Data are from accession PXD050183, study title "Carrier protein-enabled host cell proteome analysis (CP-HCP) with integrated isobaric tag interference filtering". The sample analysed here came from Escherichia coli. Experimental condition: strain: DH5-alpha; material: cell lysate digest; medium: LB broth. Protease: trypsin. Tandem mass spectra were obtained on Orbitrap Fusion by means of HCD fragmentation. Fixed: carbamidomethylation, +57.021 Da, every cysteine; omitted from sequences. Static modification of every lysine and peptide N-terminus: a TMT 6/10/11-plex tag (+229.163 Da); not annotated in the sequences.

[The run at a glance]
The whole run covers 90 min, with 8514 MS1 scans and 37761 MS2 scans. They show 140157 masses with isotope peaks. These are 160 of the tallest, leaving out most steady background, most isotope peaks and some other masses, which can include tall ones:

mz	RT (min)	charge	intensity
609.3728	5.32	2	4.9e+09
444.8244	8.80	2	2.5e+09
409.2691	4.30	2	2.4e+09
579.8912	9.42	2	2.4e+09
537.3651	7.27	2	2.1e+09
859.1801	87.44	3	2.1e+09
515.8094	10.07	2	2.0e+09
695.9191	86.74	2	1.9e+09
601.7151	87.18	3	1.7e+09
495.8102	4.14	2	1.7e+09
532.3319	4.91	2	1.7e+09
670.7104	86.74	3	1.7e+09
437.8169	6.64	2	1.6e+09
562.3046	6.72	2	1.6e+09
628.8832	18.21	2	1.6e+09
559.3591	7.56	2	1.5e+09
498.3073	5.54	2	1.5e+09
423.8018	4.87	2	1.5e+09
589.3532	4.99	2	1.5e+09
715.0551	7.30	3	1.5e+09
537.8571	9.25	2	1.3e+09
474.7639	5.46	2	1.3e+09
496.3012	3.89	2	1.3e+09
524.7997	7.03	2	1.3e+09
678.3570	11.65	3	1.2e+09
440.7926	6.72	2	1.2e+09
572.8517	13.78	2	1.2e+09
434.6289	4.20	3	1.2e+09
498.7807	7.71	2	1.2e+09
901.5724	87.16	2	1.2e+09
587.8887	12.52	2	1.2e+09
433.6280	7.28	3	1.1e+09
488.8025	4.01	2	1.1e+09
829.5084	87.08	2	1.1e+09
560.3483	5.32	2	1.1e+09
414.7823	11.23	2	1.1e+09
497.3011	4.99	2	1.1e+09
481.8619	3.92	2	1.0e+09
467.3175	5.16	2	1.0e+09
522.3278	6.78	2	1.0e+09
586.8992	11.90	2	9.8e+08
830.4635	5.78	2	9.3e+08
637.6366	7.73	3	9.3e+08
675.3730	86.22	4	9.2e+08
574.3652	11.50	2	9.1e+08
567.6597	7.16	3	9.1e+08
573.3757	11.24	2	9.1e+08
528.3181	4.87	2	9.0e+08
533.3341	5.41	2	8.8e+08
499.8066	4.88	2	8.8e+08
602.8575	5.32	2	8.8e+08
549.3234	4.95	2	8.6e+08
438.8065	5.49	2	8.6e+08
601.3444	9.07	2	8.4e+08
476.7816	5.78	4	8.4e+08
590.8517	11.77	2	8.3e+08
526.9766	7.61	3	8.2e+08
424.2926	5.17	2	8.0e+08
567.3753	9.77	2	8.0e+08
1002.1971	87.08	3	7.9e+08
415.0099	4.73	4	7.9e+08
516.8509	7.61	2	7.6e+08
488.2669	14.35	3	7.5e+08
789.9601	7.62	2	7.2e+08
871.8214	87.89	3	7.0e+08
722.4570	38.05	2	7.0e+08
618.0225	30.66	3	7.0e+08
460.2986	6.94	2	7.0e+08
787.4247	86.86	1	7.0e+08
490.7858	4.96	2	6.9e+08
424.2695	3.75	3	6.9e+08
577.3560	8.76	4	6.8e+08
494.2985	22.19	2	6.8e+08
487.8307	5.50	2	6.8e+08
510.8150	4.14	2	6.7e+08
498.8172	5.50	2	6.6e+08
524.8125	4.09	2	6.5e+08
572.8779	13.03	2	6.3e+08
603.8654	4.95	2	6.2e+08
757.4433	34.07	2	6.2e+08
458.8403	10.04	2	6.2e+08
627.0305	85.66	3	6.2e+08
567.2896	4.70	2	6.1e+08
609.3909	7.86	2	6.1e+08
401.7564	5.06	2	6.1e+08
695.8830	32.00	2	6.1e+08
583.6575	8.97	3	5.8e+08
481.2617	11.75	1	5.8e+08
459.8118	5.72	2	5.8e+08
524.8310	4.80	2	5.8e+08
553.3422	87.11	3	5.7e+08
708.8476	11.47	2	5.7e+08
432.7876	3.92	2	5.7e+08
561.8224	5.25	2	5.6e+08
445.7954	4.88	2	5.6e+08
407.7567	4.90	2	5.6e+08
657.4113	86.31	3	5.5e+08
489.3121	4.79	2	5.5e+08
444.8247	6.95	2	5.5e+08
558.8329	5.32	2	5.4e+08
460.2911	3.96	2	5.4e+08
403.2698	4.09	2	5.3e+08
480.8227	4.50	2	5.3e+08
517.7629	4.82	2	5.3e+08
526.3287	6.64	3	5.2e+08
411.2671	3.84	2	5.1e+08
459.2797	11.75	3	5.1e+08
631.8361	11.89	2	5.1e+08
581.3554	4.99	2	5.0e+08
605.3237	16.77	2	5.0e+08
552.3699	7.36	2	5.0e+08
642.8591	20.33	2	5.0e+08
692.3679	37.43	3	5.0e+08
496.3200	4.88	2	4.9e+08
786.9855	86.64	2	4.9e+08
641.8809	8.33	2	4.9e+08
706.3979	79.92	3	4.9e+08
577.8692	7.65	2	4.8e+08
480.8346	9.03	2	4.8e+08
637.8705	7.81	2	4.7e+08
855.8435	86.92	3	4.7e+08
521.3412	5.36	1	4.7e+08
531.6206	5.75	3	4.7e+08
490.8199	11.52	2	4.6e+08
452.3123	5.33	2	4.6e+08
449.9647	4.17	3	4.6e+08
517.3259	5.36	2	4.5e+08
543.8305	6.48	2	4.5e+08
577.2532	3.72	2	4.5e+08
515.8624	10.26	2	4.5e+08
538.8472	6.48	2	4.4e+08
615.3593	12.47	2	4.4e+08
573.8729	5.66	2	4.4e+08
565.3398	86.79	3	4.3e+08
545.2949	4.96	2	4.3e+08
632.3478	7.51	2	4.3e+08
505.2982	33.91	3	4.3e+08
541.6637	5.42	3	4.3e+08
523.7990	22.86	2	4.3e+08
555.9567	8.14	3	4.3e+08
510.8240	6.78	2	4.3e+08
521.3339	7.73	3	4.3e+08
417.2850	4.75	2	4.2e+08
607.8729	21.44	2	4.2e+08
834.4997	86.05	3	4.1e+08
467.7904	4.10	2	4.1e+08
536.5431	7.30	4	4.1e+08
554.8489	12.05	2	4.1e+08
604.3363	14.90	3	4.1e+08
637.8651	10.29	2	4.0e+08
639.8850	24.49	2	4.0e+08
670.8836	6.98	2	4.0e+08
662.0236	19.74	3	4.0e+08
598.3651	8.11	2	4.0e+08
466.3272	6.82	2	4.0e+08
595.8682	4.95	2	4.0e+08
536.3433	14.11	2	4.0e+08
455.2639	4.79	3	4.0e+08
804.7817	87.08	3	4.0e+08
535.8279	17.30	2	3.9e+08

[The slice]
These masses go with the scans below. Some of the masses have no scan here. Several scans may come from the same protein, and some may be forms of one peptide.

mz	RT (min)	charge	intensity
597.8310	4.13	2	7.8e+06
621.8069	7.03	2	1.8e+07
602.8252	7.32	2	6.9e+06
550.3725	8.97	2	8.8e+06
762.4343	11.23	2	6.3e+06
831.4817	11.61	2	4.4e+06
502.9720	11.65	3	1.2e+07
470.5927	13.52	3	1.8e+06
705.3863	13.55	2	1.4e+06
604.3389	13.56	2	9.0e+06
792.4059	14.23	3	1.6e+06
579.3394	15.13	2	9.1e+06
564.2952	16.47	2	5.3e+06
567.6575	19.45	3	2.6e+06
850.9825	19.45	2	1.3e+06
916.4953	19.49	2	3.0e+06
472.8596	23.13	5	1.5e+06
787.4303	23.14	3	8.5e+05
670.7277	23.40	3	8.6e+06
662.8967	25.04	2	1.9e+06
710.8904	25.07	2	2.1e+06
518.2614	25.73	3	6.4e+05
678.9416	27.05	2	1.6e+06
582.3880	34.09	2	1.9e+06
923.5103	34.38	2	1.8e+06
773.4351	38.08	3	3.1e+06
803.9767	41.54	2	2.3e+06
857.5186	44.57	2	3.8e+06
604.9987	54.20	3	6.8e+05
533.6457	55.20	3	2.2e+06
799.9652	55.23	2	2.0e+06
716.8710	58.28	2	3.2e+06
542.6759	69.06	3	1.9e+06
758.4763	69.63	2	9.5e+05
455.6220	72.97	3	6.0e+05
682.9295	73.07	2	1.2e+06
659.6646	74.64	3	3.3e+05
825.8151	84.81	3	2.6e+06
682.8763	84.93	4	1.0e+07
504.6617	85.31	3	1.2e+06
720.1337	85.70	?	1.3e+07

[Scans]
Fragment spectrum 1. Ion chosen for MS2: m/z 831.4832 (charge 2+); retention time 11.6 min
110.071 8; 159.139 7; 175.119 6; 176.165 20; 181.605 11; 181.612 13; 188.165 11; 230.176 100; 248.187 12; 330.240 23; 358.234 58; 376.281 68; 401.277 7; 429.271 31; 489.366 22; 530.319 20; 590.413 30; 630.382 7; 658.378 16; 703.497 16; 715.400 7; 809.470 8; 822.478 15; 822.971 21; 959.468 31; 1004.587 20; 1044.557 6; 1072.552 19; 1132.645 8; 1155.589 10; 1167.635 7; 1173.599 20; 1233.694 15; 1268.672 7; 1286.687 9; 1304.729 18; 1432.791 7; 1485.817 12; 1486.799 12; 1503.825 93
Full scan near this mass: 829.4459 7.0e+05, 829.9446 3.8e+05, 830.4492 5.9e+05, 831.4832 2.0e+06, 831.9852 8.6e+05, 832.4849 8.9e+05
Fragment annotation: a1+ 330.240, b1+ 358.234, y1+ 376.281, a2+ 401.277, b2+ 429.271, y2+ 489.366, b3+ 530.319, y3+ 590.413, a4+ 630.382, b4+ 658.378, y4+ 703.497, b5+ 715.400, precursor-H2O++ 822.478, precursor-NH3++ 822.971, b7+ 959.468, y7+ 1004.587, a8+ 1044.557, b8+ 1072.552, y8+ 1132.645, b9-H2O+ 1155.589, b9+ 1173.599, y9+ 1233.694, b10-H2O+ 1268.672, b10+ 1286.687, y10+ 1304.729
Peptide matches:
1. QATQGDELTIK - near certain
Source protein: Coenzyme A biosynthesis bifunctional protein CoaBC (coaBC, P0ABQ0)

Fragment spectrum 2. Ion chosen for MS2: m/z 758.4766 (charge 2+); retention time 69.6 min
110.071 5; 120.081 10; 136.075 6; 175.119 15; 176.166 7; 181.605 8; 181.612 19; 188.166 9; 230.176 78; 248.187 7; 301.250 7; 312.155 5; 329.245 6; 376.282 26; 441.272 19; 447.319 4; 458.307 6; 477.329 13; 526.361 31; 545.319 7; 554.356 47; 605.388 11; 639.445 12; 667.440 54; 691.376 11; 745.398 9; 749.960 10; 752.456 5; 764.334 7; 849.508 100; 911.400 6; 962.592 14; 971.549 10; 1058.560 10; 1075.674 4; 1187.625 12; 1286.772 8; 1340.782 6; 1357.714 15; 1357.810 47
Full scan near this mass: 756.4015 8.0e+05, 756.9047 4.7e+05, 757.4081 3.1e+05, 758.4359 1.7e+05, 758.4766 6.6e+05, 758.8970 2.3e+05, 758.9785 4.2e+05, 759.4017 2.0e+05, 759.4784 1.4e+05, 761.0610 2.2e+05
Fragment annotation: immonium F 120.081, y1+ 376.282, b2+ 441.272, y2+ 477.329, a3+ 526.361, b3+ 554.356, y3+ 605.388, a4+ 639.445, b4+ 667.440, precursor-NH3++ 749.960, y4+ 752.456, y5+ 849.508, y6+ 962.592, y7+ 1075.674
Peptide matches:
1. PNLLPFQTK - near certain
Source protein: NAD-dependent malic enzyme (maeA, Q8XAS9)

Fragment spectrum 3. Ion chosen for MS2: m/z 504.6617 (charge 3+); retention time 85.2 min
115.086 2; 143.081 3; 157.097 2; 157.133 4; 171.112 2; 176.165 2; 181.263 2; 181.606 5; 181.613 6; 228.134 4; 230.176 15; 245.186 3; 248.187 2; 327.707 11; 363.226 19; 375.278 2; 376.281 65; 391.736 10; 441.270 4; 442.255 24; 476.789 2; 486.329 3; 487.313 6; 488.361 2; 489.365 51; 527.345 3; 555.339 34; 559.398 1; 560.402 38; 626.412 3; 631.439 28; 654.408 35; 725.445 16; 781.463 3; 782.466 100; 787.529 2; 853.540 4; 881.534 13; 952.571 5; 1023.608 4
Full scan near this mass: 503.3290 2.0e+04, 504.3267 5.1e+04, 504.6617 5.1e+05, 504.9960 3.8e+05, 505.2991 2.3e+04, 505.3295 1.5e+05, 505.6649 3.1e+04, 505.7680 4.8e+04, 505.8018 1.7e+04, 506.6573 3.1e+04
Fragment annotation: AA-CO internal 115.086, AA internal 143.081, GV internal 157.097, VA internal 171.112, y2++ 245.186, y1+ 376.281, b2+ 442.255, y2+ 489.365, a3+ 527.345, b3+ 555.339, y3+ 560.402, a4+ 626.412, y4+ 631.439, b4+ 654.408, b5+ 725.445, b6+ 782.466, y6+ 787.529, a7+ 853.540, b7+ 881.534, b8+ 952.571, b9+ 1023.608
Peptide matches:
1. PDIVAGVAALK - near certain
Source protein: Coenzyme A biosynthesis bifunctional protein CoaBC (coaBC, P0ABQ0)

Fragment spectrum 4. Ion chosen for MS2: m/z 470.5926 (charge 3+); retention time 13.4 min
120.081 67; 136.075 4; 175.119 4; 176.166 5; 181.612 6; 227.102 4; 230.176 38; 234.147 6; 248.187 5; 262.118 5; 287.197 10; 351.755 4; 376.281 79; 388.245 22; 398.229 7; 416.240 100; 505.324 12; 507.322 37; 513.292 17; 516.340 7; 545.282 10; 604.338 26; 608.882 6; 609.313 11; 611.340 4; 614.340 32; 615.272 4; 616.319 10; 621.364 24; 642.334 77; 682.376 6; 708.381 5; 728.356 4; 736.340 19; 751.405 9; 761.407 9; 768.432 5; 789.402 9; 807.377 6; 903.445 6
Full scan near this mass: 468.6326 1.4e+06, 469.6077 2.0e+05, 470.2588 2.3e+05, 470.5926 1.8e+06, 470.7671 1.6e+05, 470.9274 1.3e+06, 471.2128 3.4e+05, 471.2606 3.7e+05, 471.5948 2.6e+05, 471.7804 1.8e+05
Fragment annotation: immonium F 120.081, b1+ 287.197, y1+ 376.281, a2+ 388.245, b2-H2O+ 398.229, b2+ 416.240, y2+ 507.322, b3+ 513.292, y3-NH3+ 604.338, a4+ 614.340, y3+ 621.364, b4+ 642.334, y4-NH3+ 751.405, a5+ 761.407, y4+ 768.432, b5+ 789.402, b6+ 903.445
Peptide matches:
1. GEPEFNMK - near certain
Source protein: Protein YhjJ (yhjJ, P37648)

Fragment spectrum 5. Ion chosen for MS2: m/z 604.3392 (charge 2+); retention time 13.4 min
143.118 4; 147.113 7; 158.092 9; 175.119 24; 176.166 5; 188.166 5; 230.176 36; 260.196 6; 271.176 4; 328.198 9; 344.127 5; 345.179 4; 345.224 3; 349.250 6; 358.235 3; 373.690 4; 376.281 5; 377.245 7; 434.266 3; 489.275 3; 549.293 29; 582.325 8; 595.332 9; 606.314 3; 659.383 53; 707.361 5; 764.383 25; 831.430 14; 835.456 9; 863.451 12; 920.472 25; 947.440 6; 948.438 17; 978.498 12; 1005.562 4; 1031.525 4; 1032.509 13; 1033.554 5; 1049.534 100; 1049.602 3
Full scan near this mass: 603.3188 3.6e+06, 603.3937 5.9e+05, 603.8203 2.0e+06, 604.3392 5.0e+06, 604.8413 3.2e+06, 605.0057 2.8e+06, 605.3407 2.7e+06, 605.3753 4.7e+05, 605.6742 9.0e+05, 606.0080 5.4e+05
Fragment annotation: y1-NH3+ 158.092, y1+ 175.119, y2-NH3+ 271.176, y3-NH3+ 328.198, y3+ 345.224, a1+ 349.250, b1+ 377.245, b2+ 434.266, b3+ 549.293, precursor-H2O++ 595.332, b4+ 606.314, y7+ 659.383, b5+ 707.361, b6+ 764.383, y9+ 831.430, a7+ 835.456, b7+ 863.451, b8+ 920.472, a9+ 1005.562, b9+ 1033.554
Peptide matches:
1. FGDGTGVGLR - near certain
Source protein: Lysine/arginine/ornithine-binding periplasmic protein (argT, P09551)

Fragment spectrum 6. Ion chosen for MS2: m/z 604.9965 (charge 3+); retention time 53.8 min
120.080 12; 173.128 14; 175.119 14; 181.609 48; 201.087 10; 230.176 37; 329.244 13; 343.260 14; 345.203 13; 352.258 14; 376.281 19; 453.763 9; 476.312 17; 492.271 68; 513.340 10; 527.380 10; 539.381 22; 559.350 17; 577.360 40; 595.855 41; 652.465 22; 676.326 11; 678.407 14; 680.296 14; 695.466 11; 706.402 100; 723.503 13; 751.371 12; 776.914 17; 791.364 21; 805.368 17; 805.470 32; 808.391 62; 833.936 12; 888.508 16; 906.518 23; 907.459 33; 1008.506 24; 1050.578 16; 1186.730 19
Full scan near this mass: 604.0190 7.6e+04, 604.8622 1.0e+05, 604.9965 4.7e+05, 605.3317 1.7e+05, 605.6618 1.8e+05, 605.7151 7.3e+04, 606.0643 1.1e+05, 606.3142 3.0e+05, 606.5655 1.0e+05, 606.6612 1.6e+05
Fragment annotation: y1+ 175.119, b1+ 343.260, b3+ 539.381, b4+ 652.465, y6+ 676.326, b5+ 723.503, y7+ 805.368
Peptide matches:
1. IPVIAEGVESEDVAR - very likely
Source protein: Probable cyclic di-GMP phosphodiesterase PdeI (pdeI, P75800)

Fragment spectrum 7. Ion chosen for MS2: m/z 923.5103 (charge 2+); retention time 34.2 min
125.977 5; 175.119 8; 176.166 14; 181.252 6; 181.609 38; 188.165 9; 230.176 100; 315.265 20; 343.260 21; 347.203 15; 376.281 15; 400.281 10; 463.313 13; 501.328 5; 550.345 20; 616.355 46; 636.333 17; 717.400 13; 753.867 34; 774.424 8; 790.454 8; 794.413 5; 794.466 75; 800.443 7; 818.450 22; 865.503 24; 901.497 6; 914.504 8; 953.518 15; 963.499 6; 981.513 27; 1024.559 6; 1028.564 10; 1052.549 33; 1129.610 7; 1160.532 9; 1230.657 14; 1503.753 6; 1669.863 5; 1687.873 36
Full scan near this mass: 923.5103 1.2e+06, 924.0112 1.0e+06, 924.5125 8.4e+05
Fragment annotation: a1+ 315.265, b1+ 343.260, y1+ 376.281, b2+ 400.281, y2+ 463.313, b3+ 501.328, y3+ 550.345, b4+ 616.355, b5+ 717.400, a6+ 790.454, y5+ 794.466, b6-H2O+ 800.443, b6+ 818.450, y6+ 865.503, precursor-H2O++ 914.504, a7+ 953.518, b7-H2O+ 963.499, b7+ 981.513, a8+ 1024.559, y7+ 1028.564, b8+ 1052.549, y8+ 1129.610, y9+ 1230.657, y12+ 1503.753
Peptide matches:
1. IGTDTTYAPFSSK - near certain
Source protein: Lysine/arginine/ornithine-binding periplasmic protein (argT, P09551)

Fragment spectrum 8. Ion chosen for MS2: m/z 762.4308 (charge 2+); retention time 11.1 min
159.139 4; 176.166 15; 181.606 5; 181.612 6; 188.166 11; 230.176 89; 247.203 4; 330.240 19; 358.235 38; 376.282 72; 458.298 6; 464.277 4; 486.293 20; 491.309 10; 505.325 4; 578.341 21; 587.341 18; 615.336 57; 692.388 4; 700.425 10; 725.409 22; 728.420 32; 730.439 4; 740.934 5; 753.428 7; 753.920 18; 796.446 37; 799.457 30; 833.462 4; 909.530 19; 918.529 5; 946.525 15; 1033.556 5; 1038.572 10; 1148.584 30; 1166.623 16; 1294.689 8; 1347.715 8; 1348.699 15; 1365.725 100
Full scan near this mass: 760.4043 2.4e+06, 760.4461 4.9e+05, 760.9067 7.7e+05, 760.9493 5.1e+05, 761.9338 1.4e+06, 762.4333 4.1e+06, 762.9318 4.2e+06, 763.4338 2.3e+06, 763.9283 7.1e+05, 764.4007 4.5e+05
Fragment annotation: a1+ 330.240, b1+ 358.235, y1+ 376.282, a2+ 458.298, b2+ 486.293, y2+ 491.309, y3+ 578.341, a3+ 587.341, b3+ 615.336, a4+ 700.425, y4+ 725.409, b4+ 728.420, precursor-H2O++ 753.428, precursor-NH3++ 753.920, y5+ 796.446, b5+ 799.457, y6+ 909.530, a6+ 918.529, b6+ 946.525, b7+ 1033.556, y7+ 1038.572, b8+ 1148.584, y8+ 1166.623
Peptide matches:
1. QQEIAFSDK - near certain
Source protein: Lysine/arginine/ornithine-binding periplasmic protein (argT, P09551)

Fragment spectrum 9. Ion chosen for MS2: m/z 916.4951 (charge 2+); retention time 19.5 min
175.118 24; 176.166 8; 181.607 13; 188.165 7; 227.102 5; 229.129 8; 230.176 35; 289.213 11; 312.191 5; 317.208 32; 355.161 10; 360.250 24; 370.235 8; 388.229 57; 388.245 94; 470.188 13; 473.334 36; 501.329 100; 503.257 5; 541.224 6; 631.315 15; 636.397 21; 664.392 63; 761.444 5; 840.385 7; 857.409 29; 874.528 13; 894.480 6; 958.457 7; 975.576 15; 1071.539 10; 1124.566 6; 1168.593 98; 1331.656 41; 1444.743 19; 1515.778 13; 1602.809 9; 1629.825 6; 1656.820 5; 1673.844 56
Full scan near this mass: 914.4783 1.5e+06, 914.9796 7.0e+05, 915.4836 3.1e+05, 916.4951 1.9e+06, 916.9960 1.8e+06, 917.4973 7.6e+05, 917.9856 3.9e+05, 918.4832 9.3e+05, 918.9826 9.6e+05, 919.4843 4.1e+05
Fragment annotation: y1+ 175.118, PE internal 227.102, y2-NH3+ 229.129, a1+ 289.213, PLT internal 312.191, b1+ 317.208, PEQ internal 355.161, a2+ 360.250, b2-H2O+ 370.235, y4+ 388.229, b2+ 388.245, PEQD internal 470.188, a3+ 473.334, b3+ 501.329, y5+ 503.257, PEQDA internal 541.224, y6+ 631.315, b4+ 664.392, b5+ 761.444, y8-NH3+ 840.385, y8+ 857.409, b6+ 874.528, y9+ 958.457, b7+ 975.576, y10+ 1071.539, y11+ 1168.593, y12+ 1331.656, b11+ 1444.743, b12+ 1515.778
Peptide matches:
1. SAIYPLTPEQDAAAR - near certain
Source protein: Peptide methionine sulfoxide reductase MsrA (msrA, Q8XCG3)

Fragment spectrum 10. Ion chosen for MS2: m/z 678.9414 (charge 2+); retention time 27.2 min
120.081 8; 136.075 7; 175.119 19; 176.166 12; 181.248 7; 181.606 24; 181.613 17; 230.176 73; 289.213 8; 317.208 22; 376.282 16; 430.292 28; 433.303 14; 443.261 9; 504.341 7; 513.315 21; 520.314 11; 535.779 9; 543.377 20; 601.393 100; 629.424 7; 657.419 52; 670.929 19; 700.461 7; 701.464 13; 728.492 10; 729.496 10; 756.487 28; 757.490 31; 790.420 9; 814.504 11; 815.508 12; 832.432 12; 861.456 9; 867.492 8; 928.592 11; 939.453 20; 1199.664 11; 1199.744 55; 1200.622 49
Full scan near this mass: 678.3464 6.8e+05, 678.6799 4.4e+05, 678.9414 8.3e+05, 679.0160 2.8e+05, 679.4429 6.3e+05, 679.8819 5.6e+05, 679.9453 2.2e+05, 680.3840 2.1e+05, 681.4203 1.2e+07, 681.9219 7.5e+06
Fragment annotation: a1+ 289.213, b1+ 317.208, y1+ 376.282, b2+ 430.292, y2+ 433.303, y3+ 504.341, b3+ 543.377, y4+ 601.393, a4+ 629.424, b4+ 657.419, y5+ 700.461, a5+ 728.492, b5+ 756.487, y6+ 814.504
Peptide matches:
1. SLLNVPAGK - near certain
Source protein: Inorganic pyrophosphatase (ppa, P0A7B0)

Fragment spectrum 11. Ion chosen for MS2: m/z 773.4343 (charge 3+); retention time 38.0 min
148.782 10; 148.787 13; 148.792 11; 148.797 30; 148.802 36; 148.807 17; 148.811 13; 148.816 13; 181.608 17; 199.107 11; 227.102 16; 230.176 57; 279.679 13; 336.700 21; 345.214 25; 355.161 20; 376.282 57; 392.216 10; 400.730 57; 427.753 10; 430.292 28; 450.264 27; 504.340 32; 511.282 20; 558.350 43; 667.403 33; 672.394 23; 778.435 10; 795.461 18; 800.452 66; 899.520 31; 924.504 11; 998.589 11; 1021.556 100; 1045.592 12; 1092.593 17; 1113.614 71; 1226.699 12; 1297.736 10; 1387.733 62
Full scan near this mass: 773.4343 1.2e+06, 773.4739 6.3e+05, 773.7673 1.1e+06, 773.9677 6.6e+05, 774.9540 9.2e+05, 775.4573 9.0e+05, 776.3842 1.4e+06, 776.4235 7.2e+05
Fragment annotation: PE-CO internal 199.107, PE internal 227.102, PEQ internal 355.161, y1+ 376.282, b2+ 430.292, y2+ 504.340, y6++ 511.282, b3+ 558.350, y3+ 667.403, b4+ 672.394, y4-NH3+ 778.435, y4+ 795.461, b5+ 800.452, b6+ 899.520, y5+ 924.504, b7+ 998.589, y6+ 1021.556, y7+ 1092.593, b8+ 1113.614, b9+ 1226.699, b10+ 1297.736
Peptide matches:
1. SLQNQVVDIAPEQYQK - near certain
Source protein: Protein YhjJ (yhjJ, P37648)

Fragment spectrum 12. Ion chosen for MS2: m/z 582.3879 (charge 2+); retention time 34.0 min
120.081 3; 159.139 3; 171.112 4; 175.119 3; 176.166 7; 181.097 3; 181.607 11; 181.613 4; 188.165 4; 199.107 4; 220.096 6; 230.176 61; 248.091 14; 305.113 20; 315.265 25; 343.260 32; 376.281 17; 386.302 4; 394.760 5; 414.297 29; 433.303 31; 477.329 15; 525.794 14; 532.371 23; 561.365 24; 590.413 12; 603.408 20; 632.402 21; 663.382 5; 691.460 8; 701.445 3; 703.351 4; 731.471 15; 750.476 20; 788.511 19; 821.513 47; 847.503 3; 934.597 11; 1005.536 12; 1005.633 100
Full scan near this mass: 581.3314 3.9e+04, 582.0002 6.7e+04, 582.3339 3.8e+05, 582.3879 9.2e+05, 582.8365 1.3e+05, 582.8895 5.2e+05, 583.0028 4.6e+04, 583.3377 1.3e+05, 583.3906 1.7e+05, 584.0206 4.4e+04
Fragment annotation: immonium F 120.081, a1+ 315.265, b1+ 343.260, y1+ 376.281, a2+ 386.302, b2+ 414.297, y2+ 433.303, y3+ 532.371, b3+ 561.365, y4+ 603.408, b4+ 632.402, b5+ 731.471, y5+ 750.476, y6+ 821.513
Peptide matches:
1. IAFAVGK - near certain
Source protein: NAD-dependent malic enzyme (maeA, Q8XAS9)

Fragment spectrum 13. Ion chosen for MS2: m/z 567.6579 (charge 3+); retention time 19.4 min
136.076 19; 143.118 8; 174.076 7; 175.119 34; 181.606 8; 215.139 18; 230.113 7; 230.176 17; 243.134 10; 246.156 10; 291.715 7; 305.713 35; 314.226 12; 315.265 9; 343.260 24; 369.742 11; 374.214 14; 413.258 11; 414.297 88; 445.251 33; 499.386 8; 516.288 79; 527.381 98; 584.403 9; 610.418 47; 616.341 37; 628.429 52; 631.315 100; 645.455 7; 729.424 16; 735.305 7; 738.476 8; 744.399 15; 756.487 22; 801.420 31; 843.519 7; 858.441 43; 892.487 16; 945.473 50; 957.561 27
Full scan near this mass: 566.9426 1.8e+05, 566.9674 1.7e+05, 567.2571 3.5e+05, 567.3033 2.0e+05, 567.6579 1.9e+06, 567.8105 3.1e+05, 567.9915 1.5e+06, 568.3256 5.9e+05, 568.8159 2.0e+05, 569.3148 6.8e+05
Fragment annotation: y1+ 175.119, LT internal 215.139, TQ internal 230.113, y2+ 246.156, y3+ 374.214, y4+ 445.251, y5+ 516.288, b4-H2O+ 610.418, b4+ 628.429, y6+ 631.315, b5-H2O+ 738.476, y7+ 744.399, b5+ 756.487, y8+ 801.420, b6+ 843.519, y9+ 858.441, y10+ 945.473, b8+ 957.561
Peptide matches:
1. IALTQSGGLDAAQAR - near certain
Source protein: Protein YhjJ (yhjJ, P37648)

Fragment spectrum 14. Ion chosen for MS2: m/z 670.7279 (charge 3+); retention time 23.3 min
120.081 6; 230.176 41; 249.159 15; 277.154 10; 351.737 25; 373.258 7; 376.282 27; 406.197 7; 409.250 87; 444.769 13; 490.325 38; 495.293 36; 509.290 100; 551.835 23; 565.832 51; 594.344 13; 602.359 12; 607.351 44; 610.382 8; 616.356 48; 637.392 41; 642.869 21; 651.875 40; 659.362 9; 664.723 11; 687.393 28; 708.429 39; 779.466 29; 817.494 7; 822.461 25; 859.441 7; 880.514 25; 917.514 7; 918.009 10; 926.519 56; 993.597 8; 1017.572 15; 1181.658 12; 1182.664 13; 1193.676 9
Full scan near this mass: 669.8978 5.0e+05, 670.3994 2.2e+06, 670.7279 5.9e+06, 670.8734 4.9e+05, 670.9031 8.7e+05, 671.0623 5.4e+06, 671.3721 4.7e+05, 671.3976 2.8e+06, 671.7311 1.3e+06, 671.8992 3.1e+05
Fragment annotation: immonium F 120.081, b2++ 351.737, y1+ 376.282, b3++ 409.250, b4++ 444.769, y2+ 490.325, b5++ 509.290, b6++ 565.832, b7-H2O++ 607.351, b7++ 616.356, y3+ 637.392, b8-H2O++ 642.869, b8++ 651.875, precursor-H2O+++ 664.723, b9++ 687.393, y4+ 708.429, y5+ 779.466, b3+ 817.494, y6+ 880.514, y7+ 993.597, b5+ 1017.572, y9+ 1193.676
Peptide matches:
1. KDDAELTAAFNK - near certain
Source protein: Lysine/arginine/ornithine-binding periplasmic protein (argT, P09551)

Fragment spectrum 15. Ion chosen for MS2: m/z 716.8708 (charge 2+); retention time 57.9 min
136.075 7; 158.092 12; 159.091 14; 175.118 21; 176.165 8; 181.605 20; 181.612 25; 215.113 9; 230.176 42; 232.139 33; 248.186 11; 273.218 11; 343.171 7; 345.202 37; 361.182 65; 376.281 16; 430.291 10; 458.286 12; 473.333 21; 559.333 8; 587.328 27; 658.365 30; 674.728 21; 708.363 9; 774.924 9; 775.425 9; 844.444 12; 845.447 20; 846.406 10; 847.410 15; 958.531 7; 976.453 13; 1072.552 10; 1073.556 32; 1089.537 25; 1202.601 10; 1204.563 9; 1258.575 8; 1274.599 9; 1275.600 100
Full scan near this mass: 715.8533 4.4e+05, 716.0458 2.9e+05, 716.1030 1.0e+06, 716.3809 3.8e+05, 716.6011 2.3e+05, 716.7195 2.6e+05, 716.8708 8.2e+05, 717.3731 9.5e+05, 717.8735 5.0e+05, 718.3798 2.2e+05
Fragment annotation: y1-NH3+ 158.092, immonium W 159.091, y1+ 175.118, y2-NH3+ 215.113, y2+ 232.139, y3-H2O+ 343.171, b1+ 345.202, y3+ 361.182, a2+ 430.291, b2+ 458.286, a3+ 559.333, b3+ 587.328, b4+ 658.365, precursor-NH3++ 708.363, b5+ 844.444, y7+ 846.406, b7+ 1072.552
Peptide matches:
1. DIEAWLDEGR - near certain
Source protein: dCTP deaminase (dcd, P63902)

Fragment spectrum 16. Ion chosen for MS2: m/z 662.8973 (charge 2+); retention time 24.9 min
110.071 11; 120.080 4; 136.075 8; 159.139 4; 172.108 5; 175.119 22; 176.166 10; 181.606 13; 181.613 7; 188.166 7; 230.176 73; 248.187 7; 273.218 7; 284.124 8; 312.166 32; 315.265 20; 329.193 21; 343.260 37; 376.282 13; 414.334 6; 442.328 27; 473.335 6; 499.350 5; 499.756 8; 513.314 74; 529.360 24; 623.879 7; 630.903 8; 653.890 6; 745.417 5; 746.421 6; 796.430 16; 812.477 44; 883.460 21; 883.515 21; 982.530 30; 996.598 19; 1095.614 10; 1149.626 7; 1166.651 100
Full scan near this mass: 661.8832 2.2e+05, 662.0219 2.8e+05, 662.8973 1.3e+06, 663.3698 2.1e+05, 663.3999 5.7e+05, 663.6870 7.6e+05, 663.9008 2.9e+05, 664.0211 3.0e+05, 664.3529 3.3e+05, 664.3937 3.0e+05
Fragment annotation: y1+ 175.119, PAD internal 284.124, y3-NH3+ 312.166, a1+ 315.265, y3+ 329.193, b1+ 343.260, a2+ 414.334, b2+ 442.328, y5+ 513.314, b3+ 529.360, precursor-H2O++ 653.890, y8+ 796.430, b6+ 812.477, y9+ 883.460, b7+ 883.515, y10+ 982.530, b8+ 996.598
Peptide matches:
1. LVSPADALPGR - near certain
Source protein: Peptide methionine sulfoxide reductase MsrA (msrA, Q8XCG3)

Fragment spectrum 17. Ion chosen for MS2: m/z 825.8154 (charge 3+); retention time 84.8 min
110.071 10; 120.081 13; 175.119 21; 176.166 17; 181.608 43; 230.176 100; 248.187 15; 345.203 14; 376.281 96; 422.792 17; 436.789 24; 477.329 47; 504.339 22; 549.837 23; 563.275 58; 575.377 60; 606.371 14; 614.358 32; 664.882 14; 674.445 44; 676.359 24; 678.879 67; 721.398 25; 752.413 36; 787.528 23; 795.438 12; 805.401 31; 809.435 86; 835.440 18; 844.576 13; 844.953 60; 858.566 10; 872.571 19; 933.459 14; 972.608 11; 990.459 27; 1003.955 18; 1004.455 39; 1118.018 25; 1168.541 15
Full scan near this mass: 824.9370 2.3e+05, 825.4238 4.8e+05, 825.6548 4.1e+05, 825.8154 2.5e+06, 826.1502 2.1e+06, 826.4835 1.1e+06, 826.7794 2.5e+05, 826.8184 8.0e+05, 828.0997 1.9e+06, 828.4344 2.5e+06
Fragment annotation: immonium F 120.081, b1+ 345.203, y1+ 376.281, b4++ 436.789, y2+ 504.339, b6++ 549.837, y3+ 575.377, b7++ 614.358, y4+ 674.445, b8++ 678.879, b9++ 752.413, y5+ 787.528, b10++ 809.435, a4+ 844.576, b11++ 844.953, y6+ 858.566, b4+ 872.571, y7+ 972.608
Peptide matches:
1. DKGLPEEEFNALVAQK - near certain
Source protein: Protein YhjJ (yhjJ, P37648)

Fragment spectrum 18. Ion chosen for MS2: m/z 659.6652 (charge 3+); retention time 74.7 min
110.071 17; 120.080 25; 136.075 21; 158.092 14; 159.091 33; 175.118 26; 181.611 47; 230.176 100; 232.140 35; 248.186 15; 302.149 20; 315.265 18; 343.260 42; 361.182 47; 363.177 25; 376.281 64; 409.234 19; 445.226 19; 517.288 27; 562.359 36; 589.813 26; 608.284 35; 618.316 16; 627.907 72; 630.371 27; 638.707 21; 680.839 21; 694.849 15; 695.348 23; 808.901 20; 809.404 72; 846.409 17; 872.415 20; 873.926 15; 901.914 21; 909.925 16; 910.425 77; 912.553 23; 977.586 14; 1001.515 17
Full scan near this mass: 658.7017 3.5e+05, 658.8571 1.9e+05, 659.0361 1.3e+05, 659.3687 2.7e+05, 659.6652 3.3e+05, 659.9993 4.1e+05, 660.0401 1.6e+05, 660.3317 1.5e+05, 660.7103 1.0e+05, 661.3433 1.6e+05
Compared with scan 15, the neutral mass is about 544.25 Da heavier. Recurring here: scan 15's y1+, y2+, y3+ and y7+.
Fragment annotation: y1-NH3+ 158.092, immonium W 159.091, y1+ 175.118, y2+ 232.140, a1+ 315.265, b1+ 343.260, y3+ 361.182, b5++ 445.226, b3+ 618.316, b9++ 694.849, b9++ isotope 695.348, b11++ 808.901, y7+ 846.409, b5-NH3+ 872.415
Peptide matches:
1. LCDRDIEAWLDEGR - near certain
Source protein: dCTP deaminase (dcd, P63902)

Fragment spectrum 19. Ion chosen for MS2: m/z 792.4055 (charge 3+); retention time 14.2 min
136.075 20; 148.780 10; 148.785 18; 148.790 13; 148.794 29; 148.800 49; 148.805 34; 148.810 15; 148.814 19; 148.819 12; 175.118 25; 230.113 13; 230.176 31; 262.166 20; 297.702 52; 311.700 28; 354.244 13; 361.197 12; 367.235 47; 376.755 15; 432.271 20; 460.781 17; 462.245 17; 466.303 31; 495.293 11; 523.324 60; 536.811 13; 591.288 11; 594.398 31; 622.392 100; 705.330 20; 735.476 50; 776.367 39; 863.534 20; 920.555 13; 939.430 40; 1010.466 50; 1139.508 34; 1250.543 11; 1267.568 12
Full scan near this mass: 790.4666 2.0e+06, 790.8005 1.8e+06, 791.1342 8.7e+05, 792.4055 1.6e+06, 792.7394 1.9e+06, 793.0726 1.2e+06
Fragment annotation: immonium Y 136.075, y1+ 175.118, TQ internal 230.113, b3++ 262.166, b4++ 311.700, y2+ 361.197, b1+ 367.235, b6++ 432.271, b7++ 460.781, y3+ 462.245, b2+ 466.303, b8-H2O++ 495.293, b3+ 523.324, y4+ 591.288, a4+ 594.398, b4+ 622.392, y5+ 705.330, b5+ 735.476, y6+ 776.367, b6+ 863.534, b7+ 920.555, y7+ 939.430, y8+ 1010.466, y9+ 1139.508, y10-NH3+ 1250.543, y10+ 1267.568
Peptide matches:
1. HVGVLQGSTQEAYANETWR - near certain
Source protein: Lysine/arginine/ornithine-binding periplasmic protein (argT, P09551)

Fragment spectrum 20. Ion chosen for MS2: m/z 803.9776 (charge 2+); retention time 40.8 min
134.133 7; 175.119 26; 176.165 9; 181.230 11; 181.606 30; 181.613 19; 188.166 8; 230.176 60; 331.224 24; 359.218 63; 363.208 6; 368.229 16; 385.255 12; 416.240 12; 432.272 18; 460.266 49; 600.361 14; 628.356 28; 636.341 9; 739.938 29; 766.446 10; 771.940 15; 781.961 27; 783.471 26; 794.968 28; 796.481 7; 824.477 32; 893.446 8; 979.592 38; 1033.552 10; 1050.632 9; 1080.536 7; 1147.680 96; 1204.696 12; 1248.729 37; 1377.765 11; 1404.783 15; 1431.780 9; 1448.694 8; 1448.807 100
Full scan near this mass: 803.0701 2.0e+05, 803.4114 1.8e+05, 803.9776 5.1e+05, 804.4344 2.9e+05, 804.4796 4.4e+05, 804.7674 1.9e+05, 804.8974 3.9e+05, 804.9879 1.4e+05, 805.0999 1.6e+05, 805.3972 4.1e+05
Fragment annotation: y1+ 175.119, y3-NH3+ 368.229, y3+ 385.255, b4+ 628.356, y7-NH3+ 766.446, y7+ 783.471, precursor-H2O++ 794.968, a6+ 796.481, b6+ 824.477, y9+ 979.592, y10+ 1050.632, y11+ 1147.680, y12+ 1248.729
Peptide matches:
1. ETPAPVPTLSPLR - near certain
Source protein: Protein YhjJ (yhjJ, P37648)

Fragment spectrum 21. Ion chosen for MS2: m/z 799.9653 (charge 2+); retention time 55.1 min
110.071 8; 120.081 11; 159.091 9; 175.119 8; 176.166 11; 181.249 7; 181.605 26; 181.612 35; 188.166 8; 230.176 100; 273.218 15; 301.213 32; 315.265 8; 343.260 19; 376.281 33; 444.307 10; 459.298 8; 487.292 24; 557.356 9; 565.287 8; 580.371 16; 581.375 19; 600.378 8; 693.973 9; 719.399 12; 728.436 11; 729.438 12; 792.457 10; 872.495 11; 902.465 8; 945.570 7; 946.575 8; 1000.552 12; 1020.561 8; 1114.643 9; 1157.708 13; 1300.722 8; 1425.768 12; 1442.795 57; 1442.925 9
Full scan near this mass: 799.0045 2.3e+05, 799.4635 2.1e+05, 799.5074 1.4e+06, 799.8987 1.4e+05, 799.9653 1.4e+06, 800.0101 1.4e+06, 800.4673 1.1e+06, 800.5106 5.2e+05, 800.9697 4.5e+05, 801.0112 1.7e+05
Fragment annotation: immonium F 120.081, immonium W 159.091, a1+ 273.218, b1+ 301.213, y1+ 376.281, a2+ 459.298, b2+ 487.292, y3+ 580.371, b3+ 600.378, b4+ 728.436
Peptide matches:
1. AWIQYQGFK - near certain
Source protein: NAD-dependent malic enzyme (maeA, Q8XAS9)

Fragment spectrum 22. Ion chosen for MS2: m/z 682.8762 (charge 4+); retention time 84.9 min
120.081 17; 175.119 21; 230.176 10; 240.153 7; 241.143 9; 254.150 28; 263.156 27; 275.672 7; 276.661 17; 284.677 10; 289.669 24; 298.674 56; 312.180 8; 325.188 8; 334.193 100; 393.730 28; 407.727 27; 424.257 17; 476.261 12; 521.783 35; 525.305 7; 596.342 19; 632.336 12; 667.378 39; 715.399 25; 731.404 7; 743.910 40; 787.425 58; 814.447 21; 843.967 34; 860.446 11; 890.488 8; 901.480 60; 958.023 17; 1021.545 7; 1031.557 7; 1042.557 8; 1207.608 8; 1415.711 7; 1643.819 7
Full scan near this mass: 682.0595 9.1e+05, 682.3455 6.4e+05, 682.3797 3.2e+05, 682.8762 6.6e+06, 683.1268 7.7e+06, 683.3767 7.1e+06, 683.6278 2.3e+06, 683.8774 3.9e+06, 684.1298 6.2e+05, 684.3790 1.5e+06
Fragment annotation: immonium F 120.081, y1+ 175.119, b3-H2O++ 254.150, b3++ 263.156, b4-H2O++ 289.669, b4++ 298.674, b5-H2O++ 325.188, b5++ 334.193, b6++ 407.727, b2+ 424.257, b8++ 521.783, b3+ 525.305, b4+ 596.342, y6+ 632.336, b5+ 667.378, y11++ 715.399, y7+ 731.404, y12++ 743.910, y13++ 787.425, b6+ 814.447, y14++ 843.967, y8+ 860.446, y15++ 901.480, y16++ 958.023, y17++ 1031.557, b8+ 1042.557
Peptide matches:
1. GHTAAFIDLSGPKDEVSAALDR - near certain
Source protein: dCTP deaminase (dcd, P63902)

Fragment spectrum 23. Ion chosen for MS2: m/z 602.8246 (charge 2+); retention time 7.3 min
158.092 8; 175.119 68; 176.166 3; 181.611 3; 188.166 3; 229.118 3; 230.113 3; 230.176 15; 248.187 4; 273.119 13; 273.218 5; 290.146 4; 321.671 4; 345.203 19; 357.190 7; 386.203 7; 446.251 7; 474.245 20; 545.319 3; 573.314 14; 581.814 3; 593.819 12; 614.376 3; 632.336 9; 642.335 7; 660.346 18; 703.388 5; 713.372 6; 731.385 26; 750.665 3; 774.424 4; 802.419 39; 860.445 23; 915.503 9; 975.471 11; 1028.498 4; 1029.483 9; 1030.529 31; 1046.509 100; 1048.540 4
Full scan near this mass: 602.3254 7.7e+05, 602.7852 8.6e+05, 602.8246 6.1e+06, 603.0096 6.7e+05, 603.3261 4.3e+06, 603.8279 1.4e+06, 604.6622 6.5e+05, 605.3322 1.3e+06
Relative to scan 22, this peptide measures about 1523.84 Da lighter. Recurring here: that scan's y1+, y6+ and y8+.
Fragment annotation: y1-NH3+ 158.092, y1+ 175.119, EV internal 229.118, SAA internal 230.113, y2-NH3+ 273.119, y2+ 290.146, b1+ 345.203, y3-NH3+ 386.203, a2+ 446.251, b2+ 474.245, a3+ 545.319, b3+ 573.314, precursor-H2O++ 593.819, y6+ 632.336, b4-H2O+ 642.335, b4+ 660.346, a5+ 703.388, b5-H2O+ 713.372, b5+ 731.385, a6+ 774.424, b6+ 802.419, y8+ 860.445, b7+ 915.503, b8+ 1030.529
Peptide matches:
1. DEVSAALDR - near certain
Source protein: dCTP deaminase (dcd, P63902)

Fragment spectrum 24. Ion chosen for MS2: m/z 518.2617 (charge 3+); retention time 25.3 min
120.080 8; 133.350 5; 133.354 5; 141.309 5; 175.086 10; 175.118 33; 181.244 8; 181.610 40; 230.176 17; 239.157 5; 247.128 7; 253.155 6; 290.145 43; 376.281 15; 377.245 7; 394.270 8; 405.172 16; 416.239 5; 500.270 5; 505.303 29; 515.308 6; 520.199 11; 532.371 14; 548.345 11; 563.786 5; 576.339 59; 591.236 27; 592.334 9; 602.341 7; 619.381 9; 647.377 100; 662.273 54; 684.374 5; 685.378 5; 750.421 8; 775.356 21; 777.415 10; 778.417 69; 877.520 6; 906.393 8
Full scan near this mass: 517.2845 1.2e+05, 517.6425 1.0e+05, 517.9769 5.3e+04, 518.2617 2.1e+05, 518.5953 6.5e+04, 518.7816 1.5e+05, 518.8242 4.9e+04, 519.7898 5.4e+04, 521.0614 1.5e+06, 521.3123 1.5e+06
Fragment annotation: immonium F 120.080, y1+ 175.118, y2+ 290.145, y3+ 405.172, y4+ 520.199, y5+ 591.236, b4+ 647.377, y6+ 662.273, y7+ 775.356, b5+ 778.417, y8+ 906.393
Peptide matches:
1. FQAAMLAADDDR - near certain
Source protein: Peptide methionine sulfoxide reductase MsrA (msrA, Q8XCG3)

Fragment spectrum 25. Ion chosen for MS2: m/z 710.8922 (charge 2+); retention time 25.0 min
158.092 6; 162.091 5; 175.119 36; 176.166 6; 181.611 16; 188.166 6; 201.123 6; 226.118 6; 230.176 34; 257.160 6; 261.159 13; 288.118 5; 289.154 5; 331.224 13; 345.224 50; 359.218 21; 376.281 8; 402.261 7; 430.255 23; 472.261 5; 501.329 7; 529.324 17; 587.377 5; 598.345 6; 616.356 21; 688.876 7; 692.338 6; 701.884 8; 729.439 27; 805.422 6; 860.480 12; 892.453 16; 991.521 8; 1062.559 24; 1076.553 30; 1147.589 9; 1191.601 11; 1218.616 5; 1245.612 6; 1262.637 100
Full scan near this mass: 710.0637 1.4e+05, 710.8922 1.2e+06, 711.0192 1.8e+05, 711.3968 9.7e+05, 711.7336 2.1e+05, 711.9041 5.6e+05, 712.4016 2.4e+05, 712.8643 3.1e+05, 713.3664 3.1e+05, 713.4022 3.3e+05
Fragment annotation: y1-NH3+ 158.092, y1+ 175.119, SI internal 201.123, y2-NH3+ 257.160, TDA internal 288.118, a1+ 331.224, y3+ 345.224, b1+ 359.218, a2+ 402.261, b2+ 430.255, a3+ 501.329, b3+ 529.324, b4-H2O+ 598.345, b4+ 616.356, y6+ 692.338, precursor-H2O++ 701.884, b5+ 729.439, y7+ 805.422, b6+ 860.480, y8+ 892.453, y9+ 991.521, y10+ 1062.559, b8+ 1076.553, b9+ 1147.589
Peptide matches:
1. EAVSIMTDAVR - near certain
Source protein: Protein YhjJ (yhjJ, P37648)

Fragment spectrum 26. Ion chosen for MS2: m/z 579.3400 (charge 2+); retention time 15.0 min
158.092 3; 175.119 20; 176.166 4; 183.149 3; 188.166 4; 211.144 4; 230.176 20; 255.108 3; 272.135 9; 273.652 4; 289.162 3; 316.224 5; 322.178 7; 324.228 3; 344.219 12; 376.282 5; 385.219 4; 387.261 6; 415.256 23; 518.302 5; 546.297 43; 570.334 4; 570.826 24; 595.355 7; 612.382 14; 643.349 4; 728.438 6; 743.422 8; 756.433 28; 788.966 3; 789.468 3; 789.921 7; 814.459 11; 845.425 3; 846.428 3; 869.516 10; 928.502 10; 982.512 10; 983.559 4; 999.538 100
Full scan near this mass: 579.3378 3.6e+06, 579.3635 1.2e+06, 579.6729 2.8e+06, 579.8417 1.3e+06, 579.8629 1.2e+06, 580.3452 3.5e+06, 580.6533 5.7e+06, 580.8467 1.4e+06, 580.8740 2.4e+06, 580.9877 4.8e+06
Fragment annotation: y1-NH3+ 158.092, y1+ 175.119, PL-CO internal 183.149, PL internal 211.144, y2-NH3+ 272.135, y2+ 289.162, a1+ 316.224, PLL internal 324.228, b1+ 344.219, y3-NH3+ 385.219, a2+ 387.261, b2+ 415.256, a3+ 518.302, b3+ 546.297, precursor-H2O++ 570.334, precursor-NH3++ 570.826, y5-NH3+ 595.355, y5+ 612.382, b4+ 643.349, a5+ 728.438, y6+ 743.422, b5+ 756.433, y7+ 814.459, b6+ 869.516, b7+ 983.559
Peptide matches:
1. NAMPLLNR - near certain
Source protein: NAD-dependent malic enzyme (maeA, Q8XAS9)

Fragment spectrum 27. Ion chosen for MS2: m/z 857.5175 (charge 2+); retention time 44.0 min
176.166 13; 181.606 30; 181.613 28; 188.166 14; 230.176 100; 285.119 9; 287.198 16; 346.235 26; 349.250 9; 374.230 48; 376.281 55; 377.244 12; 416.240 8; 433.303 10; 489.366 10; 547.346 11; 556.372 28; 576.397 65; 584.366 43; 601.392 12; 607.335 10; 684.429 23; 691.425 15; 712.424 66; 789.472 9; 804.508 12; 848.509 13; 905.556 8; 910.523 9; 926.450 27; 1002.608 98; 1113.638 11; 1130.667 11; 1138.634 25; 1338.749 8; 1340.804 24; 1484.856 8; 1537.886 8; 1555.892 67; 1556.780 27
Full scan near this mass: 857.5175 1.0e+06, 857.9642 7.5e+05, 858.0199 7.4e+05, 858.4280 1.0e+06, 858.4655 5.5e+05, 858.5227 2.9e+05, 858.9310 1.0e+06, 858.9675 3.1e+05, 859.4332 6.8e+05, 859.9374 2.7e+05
Fragment annotation: b1+ 287.198, a2+ 346.235, b2+ 374.230, y1+ 376.281, y2+ 489.366, a4+ 556.372, y3+ 576.397, b4+ 584.366, a5+ 684.429, y4+ 691.425, b5+ 712.424, y5+ 804.508, precursor-H2O++ 848.509, y6+ 905.556, b7+ 910.523, y7+ 1002.608, y8-NH3+ 1113.638, y8+ 1130.667, b9+ 1138.634, b11+ 1338.749, y10+ 1340.804
Peptide matches:
1. GSPIQPTLDSLK - near certain
Source protein: Lysine/arginine/ornithine-binding periplasmic protein (argT, P09551)

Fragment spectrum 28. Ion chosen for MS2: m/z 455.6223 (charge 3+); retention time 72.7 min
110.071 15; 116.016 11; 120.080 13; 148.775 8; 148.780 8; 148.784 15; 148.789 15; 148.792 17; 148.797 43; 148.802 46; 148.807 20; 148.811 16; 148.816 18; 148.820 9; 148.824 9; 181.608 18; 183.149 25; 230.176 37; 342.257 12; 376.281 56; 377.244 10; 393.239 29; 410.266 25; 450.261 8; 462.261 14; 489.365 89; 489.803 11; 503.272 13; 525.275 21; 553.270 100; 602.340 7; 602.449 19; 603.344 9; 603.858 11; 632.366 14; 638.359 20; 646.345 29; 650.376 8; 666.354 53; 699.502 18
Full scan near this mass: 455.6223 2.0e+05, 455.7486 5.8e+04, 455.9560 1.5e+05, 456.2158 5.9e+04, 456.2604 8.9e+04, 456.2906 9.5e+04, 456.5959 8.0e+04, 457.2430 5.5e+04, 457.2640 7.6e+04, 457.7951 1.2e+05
Fragment annotation: y1+ 376.281, b1+ 393.239, y2+ 489.365, a2+ 525.275, b2+ 553.270, y3+ 602.449, a3+ 638.359, b3+ 666.354, y4+ 699.502
Peptide matches:
1. YCLPILK - near certain
Source protein: Dihydroorotase (pyrC, Q8X8N8)

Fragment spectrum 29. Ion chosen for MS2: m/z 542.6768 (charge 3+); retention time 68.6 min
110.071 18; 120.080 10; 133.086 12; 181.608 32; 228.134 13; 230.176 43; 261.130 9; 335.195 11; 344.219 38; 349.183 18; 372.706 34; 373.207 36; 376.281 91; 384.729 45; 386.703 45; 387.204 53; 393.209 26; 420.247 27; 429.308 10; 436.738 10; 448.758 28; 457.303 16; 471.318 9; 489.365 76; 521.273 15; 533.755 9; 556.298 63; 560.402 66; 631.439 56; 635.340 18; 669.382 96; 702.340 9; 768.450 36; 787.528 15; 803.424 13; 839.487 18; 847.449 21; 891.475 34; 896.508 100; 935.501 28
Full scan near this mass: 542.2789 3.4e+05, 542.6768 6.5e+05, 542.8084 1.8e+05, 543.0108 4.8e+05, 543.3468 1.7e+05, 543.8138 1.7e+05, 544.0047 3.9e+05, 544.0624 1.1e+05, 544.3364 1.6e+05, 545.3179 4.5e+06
Relative to scan 3, the neutral mass is about 114.05 Da heavier. The peaks in common include scan 3's y1+, y2+, y3+, y4+ and y6+. Moved by the same mass: scan 3's b2+ to 556.298 (b3+ here), b3+ to 669.382 (b4+ here), b4+ to 768.450 (b5+ here), b5+ to 839.487 (b6+ here), b6+ to 896.508 (b7+ here).
Fragment annotation: b1+ 344.219, y1+ 376.281, y2+ 489.365, b3+ 556.298, y3+ 560.402, y4+ 631.439, b4+ 669.382, b5+ 768.450, y6+ 787.528, b6+ 839.487, b7+ 896.508
Peptide matches:
1. NPDIVAGVAALK - near certain
Source protein: Coenzyme A biosynthesis bifunctional protein CoaBC (coaBC, P0ABQ0)

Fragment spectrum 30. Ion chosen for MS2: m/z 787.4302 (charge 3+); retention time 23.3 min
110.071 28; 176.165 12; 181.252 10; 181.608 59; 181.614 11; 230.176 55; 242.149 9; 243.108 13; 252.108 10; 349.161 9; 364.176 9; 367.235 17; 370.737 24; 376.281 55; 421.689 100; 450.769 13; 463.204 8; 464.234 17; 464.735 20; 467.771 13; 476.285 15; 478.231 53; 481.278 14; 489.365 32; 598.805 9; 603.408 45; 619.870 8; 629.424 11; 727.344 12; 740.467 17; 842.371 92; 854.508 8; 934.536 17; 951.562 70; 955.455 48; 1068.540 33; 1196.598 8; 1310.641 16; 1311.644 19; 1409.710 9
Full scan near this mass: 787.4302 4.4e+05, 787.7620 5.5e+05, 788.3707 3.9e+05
Fragment annotation: immonium H 110.071, LQ internal 242.149, QN internal 243.108, NH internal 252.108, PNH internal 349.161, b4++ 364.176, b1+ 367.235, y4++ 370.737, y1+ 376.281, b5++ 421.689, PNHN internal 463.204, y6-NH3++ 467.771, y6++ 476.285, b6++ 478.231, b2+ 481.278, y2+ 489.365, b8++ 598.805, y3+ 603.408, b4+ 727.344, y4+ 740.467, b5+ 842.371, y5+ 854.508, y6-NH3+ 934.536, y6+ 951.562, b6+ 955.455, b7+ 1068.540, b8+ 1196.598, b9+ 1310.641, b9+ isotope 1311.644, b10+ 1409.710
Peptide matches:
1. HNMDDILQNVPNHNIK - near certain
Source protein: NAD-dependent malic enzyme (maeA, Q8XAS9)

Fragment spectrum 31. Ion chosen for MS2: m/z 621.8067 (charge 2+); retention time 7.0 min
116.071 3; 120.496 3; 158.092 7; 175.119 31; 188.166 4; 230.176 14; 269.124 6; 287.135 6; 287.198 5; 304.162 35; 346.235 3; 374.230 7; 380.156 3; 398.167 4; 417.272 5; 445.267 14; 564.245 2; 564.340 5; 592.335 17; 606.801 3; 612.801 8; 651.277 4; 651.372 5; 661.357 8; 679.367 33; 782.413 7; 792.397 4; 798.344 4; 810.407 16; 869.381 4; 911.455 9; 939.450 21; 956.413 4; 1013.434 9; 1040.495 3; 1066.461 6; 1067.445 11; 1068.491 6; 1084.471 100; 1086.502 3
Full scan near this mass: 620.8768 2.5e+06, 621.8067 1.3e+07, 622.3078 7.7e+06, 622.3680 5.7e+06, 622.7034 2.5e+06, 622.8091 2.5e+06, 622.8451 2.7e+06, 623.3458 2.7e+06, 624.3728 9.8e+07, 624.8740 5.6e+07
Fragment annotation: y1-NH3+ 158.092, y1+ 175.119, y2-NH3+ 287.135, y2+ 304.162, a2+ 346.235, b2+ 374.230, a3+ 417.272, b3+ 445.267, y4+ 564.245, b4+ 592.335, precursor-H2O++ 612.801, y5+ 651.277, b5-H2O+ 661.357, b5+ 679.367, a6+ 782.413, b6-H2O+ 792.397, y6+ 798.344, b6+ 810.407, y7+ 869.381, a7+ 911.455, b7+ 939.450, y8+ 956.413, a8+ 1040.495, b8+ 1068.491
Peptide matches:
1. GSAFSMEER - near certain
Source protein: NAD-dependent malic enzyme (maeA, Q8XAS9)

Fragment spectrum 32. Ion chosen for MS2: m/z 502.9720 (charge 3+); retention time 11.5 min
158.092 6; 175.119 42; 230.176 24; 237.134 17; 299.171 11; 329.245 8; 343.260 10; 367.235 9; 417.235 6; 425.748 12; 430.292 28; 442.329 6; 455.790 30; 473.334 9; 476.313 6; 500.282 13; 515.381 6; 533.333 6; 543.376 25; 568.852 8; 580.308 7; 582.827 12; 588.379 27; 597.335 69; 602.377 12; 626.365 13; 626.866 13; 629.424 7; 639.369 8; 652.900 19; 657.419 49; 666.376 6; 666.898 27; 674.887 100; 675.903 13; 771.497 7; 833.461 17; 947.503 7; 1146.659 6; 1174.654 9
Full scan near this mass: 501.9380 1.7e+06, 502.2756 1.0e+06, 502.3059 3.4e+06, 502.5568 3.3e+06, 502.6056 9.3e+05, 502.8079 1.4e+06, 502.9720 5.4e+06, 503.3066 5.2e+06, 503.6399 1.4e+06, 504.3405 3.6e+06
Fragment annotation: y1-NH3+ 158.092, y1+ 175.119, y5++ 299.171, b1+ 343.260, y7-NH3++ 417.235, y7++ 425.748, b2+ 430.292, b6++ 455.790, y4+ 500.282, a3+ 515.381, b3+ 543.376, y5-NH3+ 580.308, y10++ 582.827, y5+ 597.335, b9++ 602.377, a4+ 629.424, b4+ 657.419, b10++ 666.898, y7-NH3+ 833.461, y8-NH3+ 947.503, y10-H2O+ 1146.659
Peptide matches:
1. LSINPRPPVER - near certain
Source protein: dCTP deaminase (dcd, P63902)

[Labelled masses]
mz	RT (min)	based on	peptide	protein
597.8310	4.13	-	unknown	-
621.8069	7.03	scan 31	GSAFSMEER	maeA
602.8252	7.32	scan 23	DEVSAALDR	dcd
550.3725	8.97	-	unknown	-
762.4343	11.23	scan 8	QQEIAFSDK	argT
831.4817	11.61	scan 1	QATQGDELTIK	coaBC
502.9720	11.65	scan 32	LSINPRPPVER	dcd
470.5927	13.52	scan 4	GEPEFNMK	yhjJ
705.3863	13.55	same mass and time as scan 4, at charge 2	GEPEFNMK	yhjJ
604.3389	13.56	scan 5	FGDGTGVGLR	argT
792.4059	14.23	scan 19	HVGVLQGSTQEAYANETWR	argT
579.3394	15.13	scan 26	NAMPLLNR	maeA
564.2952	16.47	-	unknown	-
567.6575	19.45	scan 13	IALTQSGGLDAAQAR	yhjJ
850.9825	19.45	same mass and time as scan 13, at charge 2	IALTQSGGLDAAQAR	yhjJ
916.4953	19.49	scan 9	SAIYPLTPEQDAAAR	msrA
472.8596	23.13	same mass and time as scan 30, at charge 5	HNMDDILQNVPNHNIK	maeA
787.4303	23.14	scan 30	HNMDDILQNVPNHNIK	maeA
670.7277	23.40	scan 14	KDDAELTAAFNK	argT
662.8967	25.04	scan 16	LVSPADALPGR	msrA
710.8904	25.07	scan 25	EAVSIMTDAVR	yhjJ
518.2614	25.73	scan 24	FQAAMLAADDDR	msrA
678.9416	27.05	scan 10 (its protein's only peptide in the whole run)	SLLNVPAGK	ppa (rests on one peptide)
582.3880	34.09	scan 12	IAFAVGK	maeA
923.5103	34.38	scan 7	IGTDTTYAPFSSK	argT
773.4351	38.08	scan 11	SLQNQVVDIAPEQYQK	yhjJ
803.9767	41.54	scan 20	ETPAPVPTLSPLR	yhjJ
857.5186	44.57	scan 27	GSPIQPTLDSLK	argT
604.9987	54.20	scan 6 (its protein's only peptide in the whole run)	IPVIAEGVESEDVAR	pdeI (rests on one peptide)
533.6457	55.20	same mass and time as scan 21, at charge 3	AWIQYQGFK	maeA
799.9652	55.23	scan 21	AWIQYQGFK	maeA
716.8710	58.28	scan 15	DIEAWLDEGR	dcd
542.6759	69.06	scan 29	NPDIVAGVAALK	coaBC
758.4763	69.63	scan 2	PNLLPFQTK	maeA
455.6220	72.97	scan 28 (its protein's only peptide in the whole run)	YCLPILK	pyrC (rests on one peptide)
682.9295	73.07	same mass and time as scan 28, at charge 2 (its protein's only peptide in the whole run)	YCLPILK	pyrC (rests on one peptide)
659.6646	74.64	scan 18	LCDRDIEAWLDEGR	dcd
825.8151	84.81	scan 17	DKGLPEEEFNALVAQK	yhjJ
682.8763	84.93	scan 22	GHTAAFIDLSGPKDEVSAALDR	dcd
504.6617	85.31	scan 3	PDIVAGVAALK	coaBC
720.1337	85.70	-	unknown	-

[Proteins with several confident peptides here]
- Scans 1, 3 and 29: 3 peptides of Coenzyme A biosynthesis bifunctional protein CoaBC (coaBC, P0ABQ0). These scans cover residues 293-303 and 307-318 of its 406 residues.
- Scans 2, 12, 21, 26, 30 and 31: 6 peptides of NAD-dependent malic enzyme (maeA, Q8XAS9). These scans cover residues 29-37, 60-68, 133-148, 252-259, 346-354 and 522-528 of its 565 residues.
- Scans 4, 11, 13, 17, 20 and 25: 6 peptides of Protein YhjJ (yhjJ, P37648). These scans cover residues 84-98, 247-259, 261-271, 363-378, 404-419 and 454-461 of its 498 residues.
- Scans 5, 7, 8, 14, 19 and 27: 6 peptides of Lysine/arginine/ornithine-binding periplasmic protein (argT, P09551). These scans cover residues 30-42, 100-108, 121-132, 135-153 and 213-234 of its 260 residues.
- Scans 9, 16 and 24: 3 peptides of Peptide methionine sulfoxide reductase MsrA (msrA, Q8XCG3). These scans cover residues 9-19, 137-151 and 157-168 of its 212 residues.
- Scans 15, 18, 22, 23 and 32: 5 peptides of dCTP deaminase (dcd, P63902). These scans cover residues 3-27 and 46-67 of its 193 residues.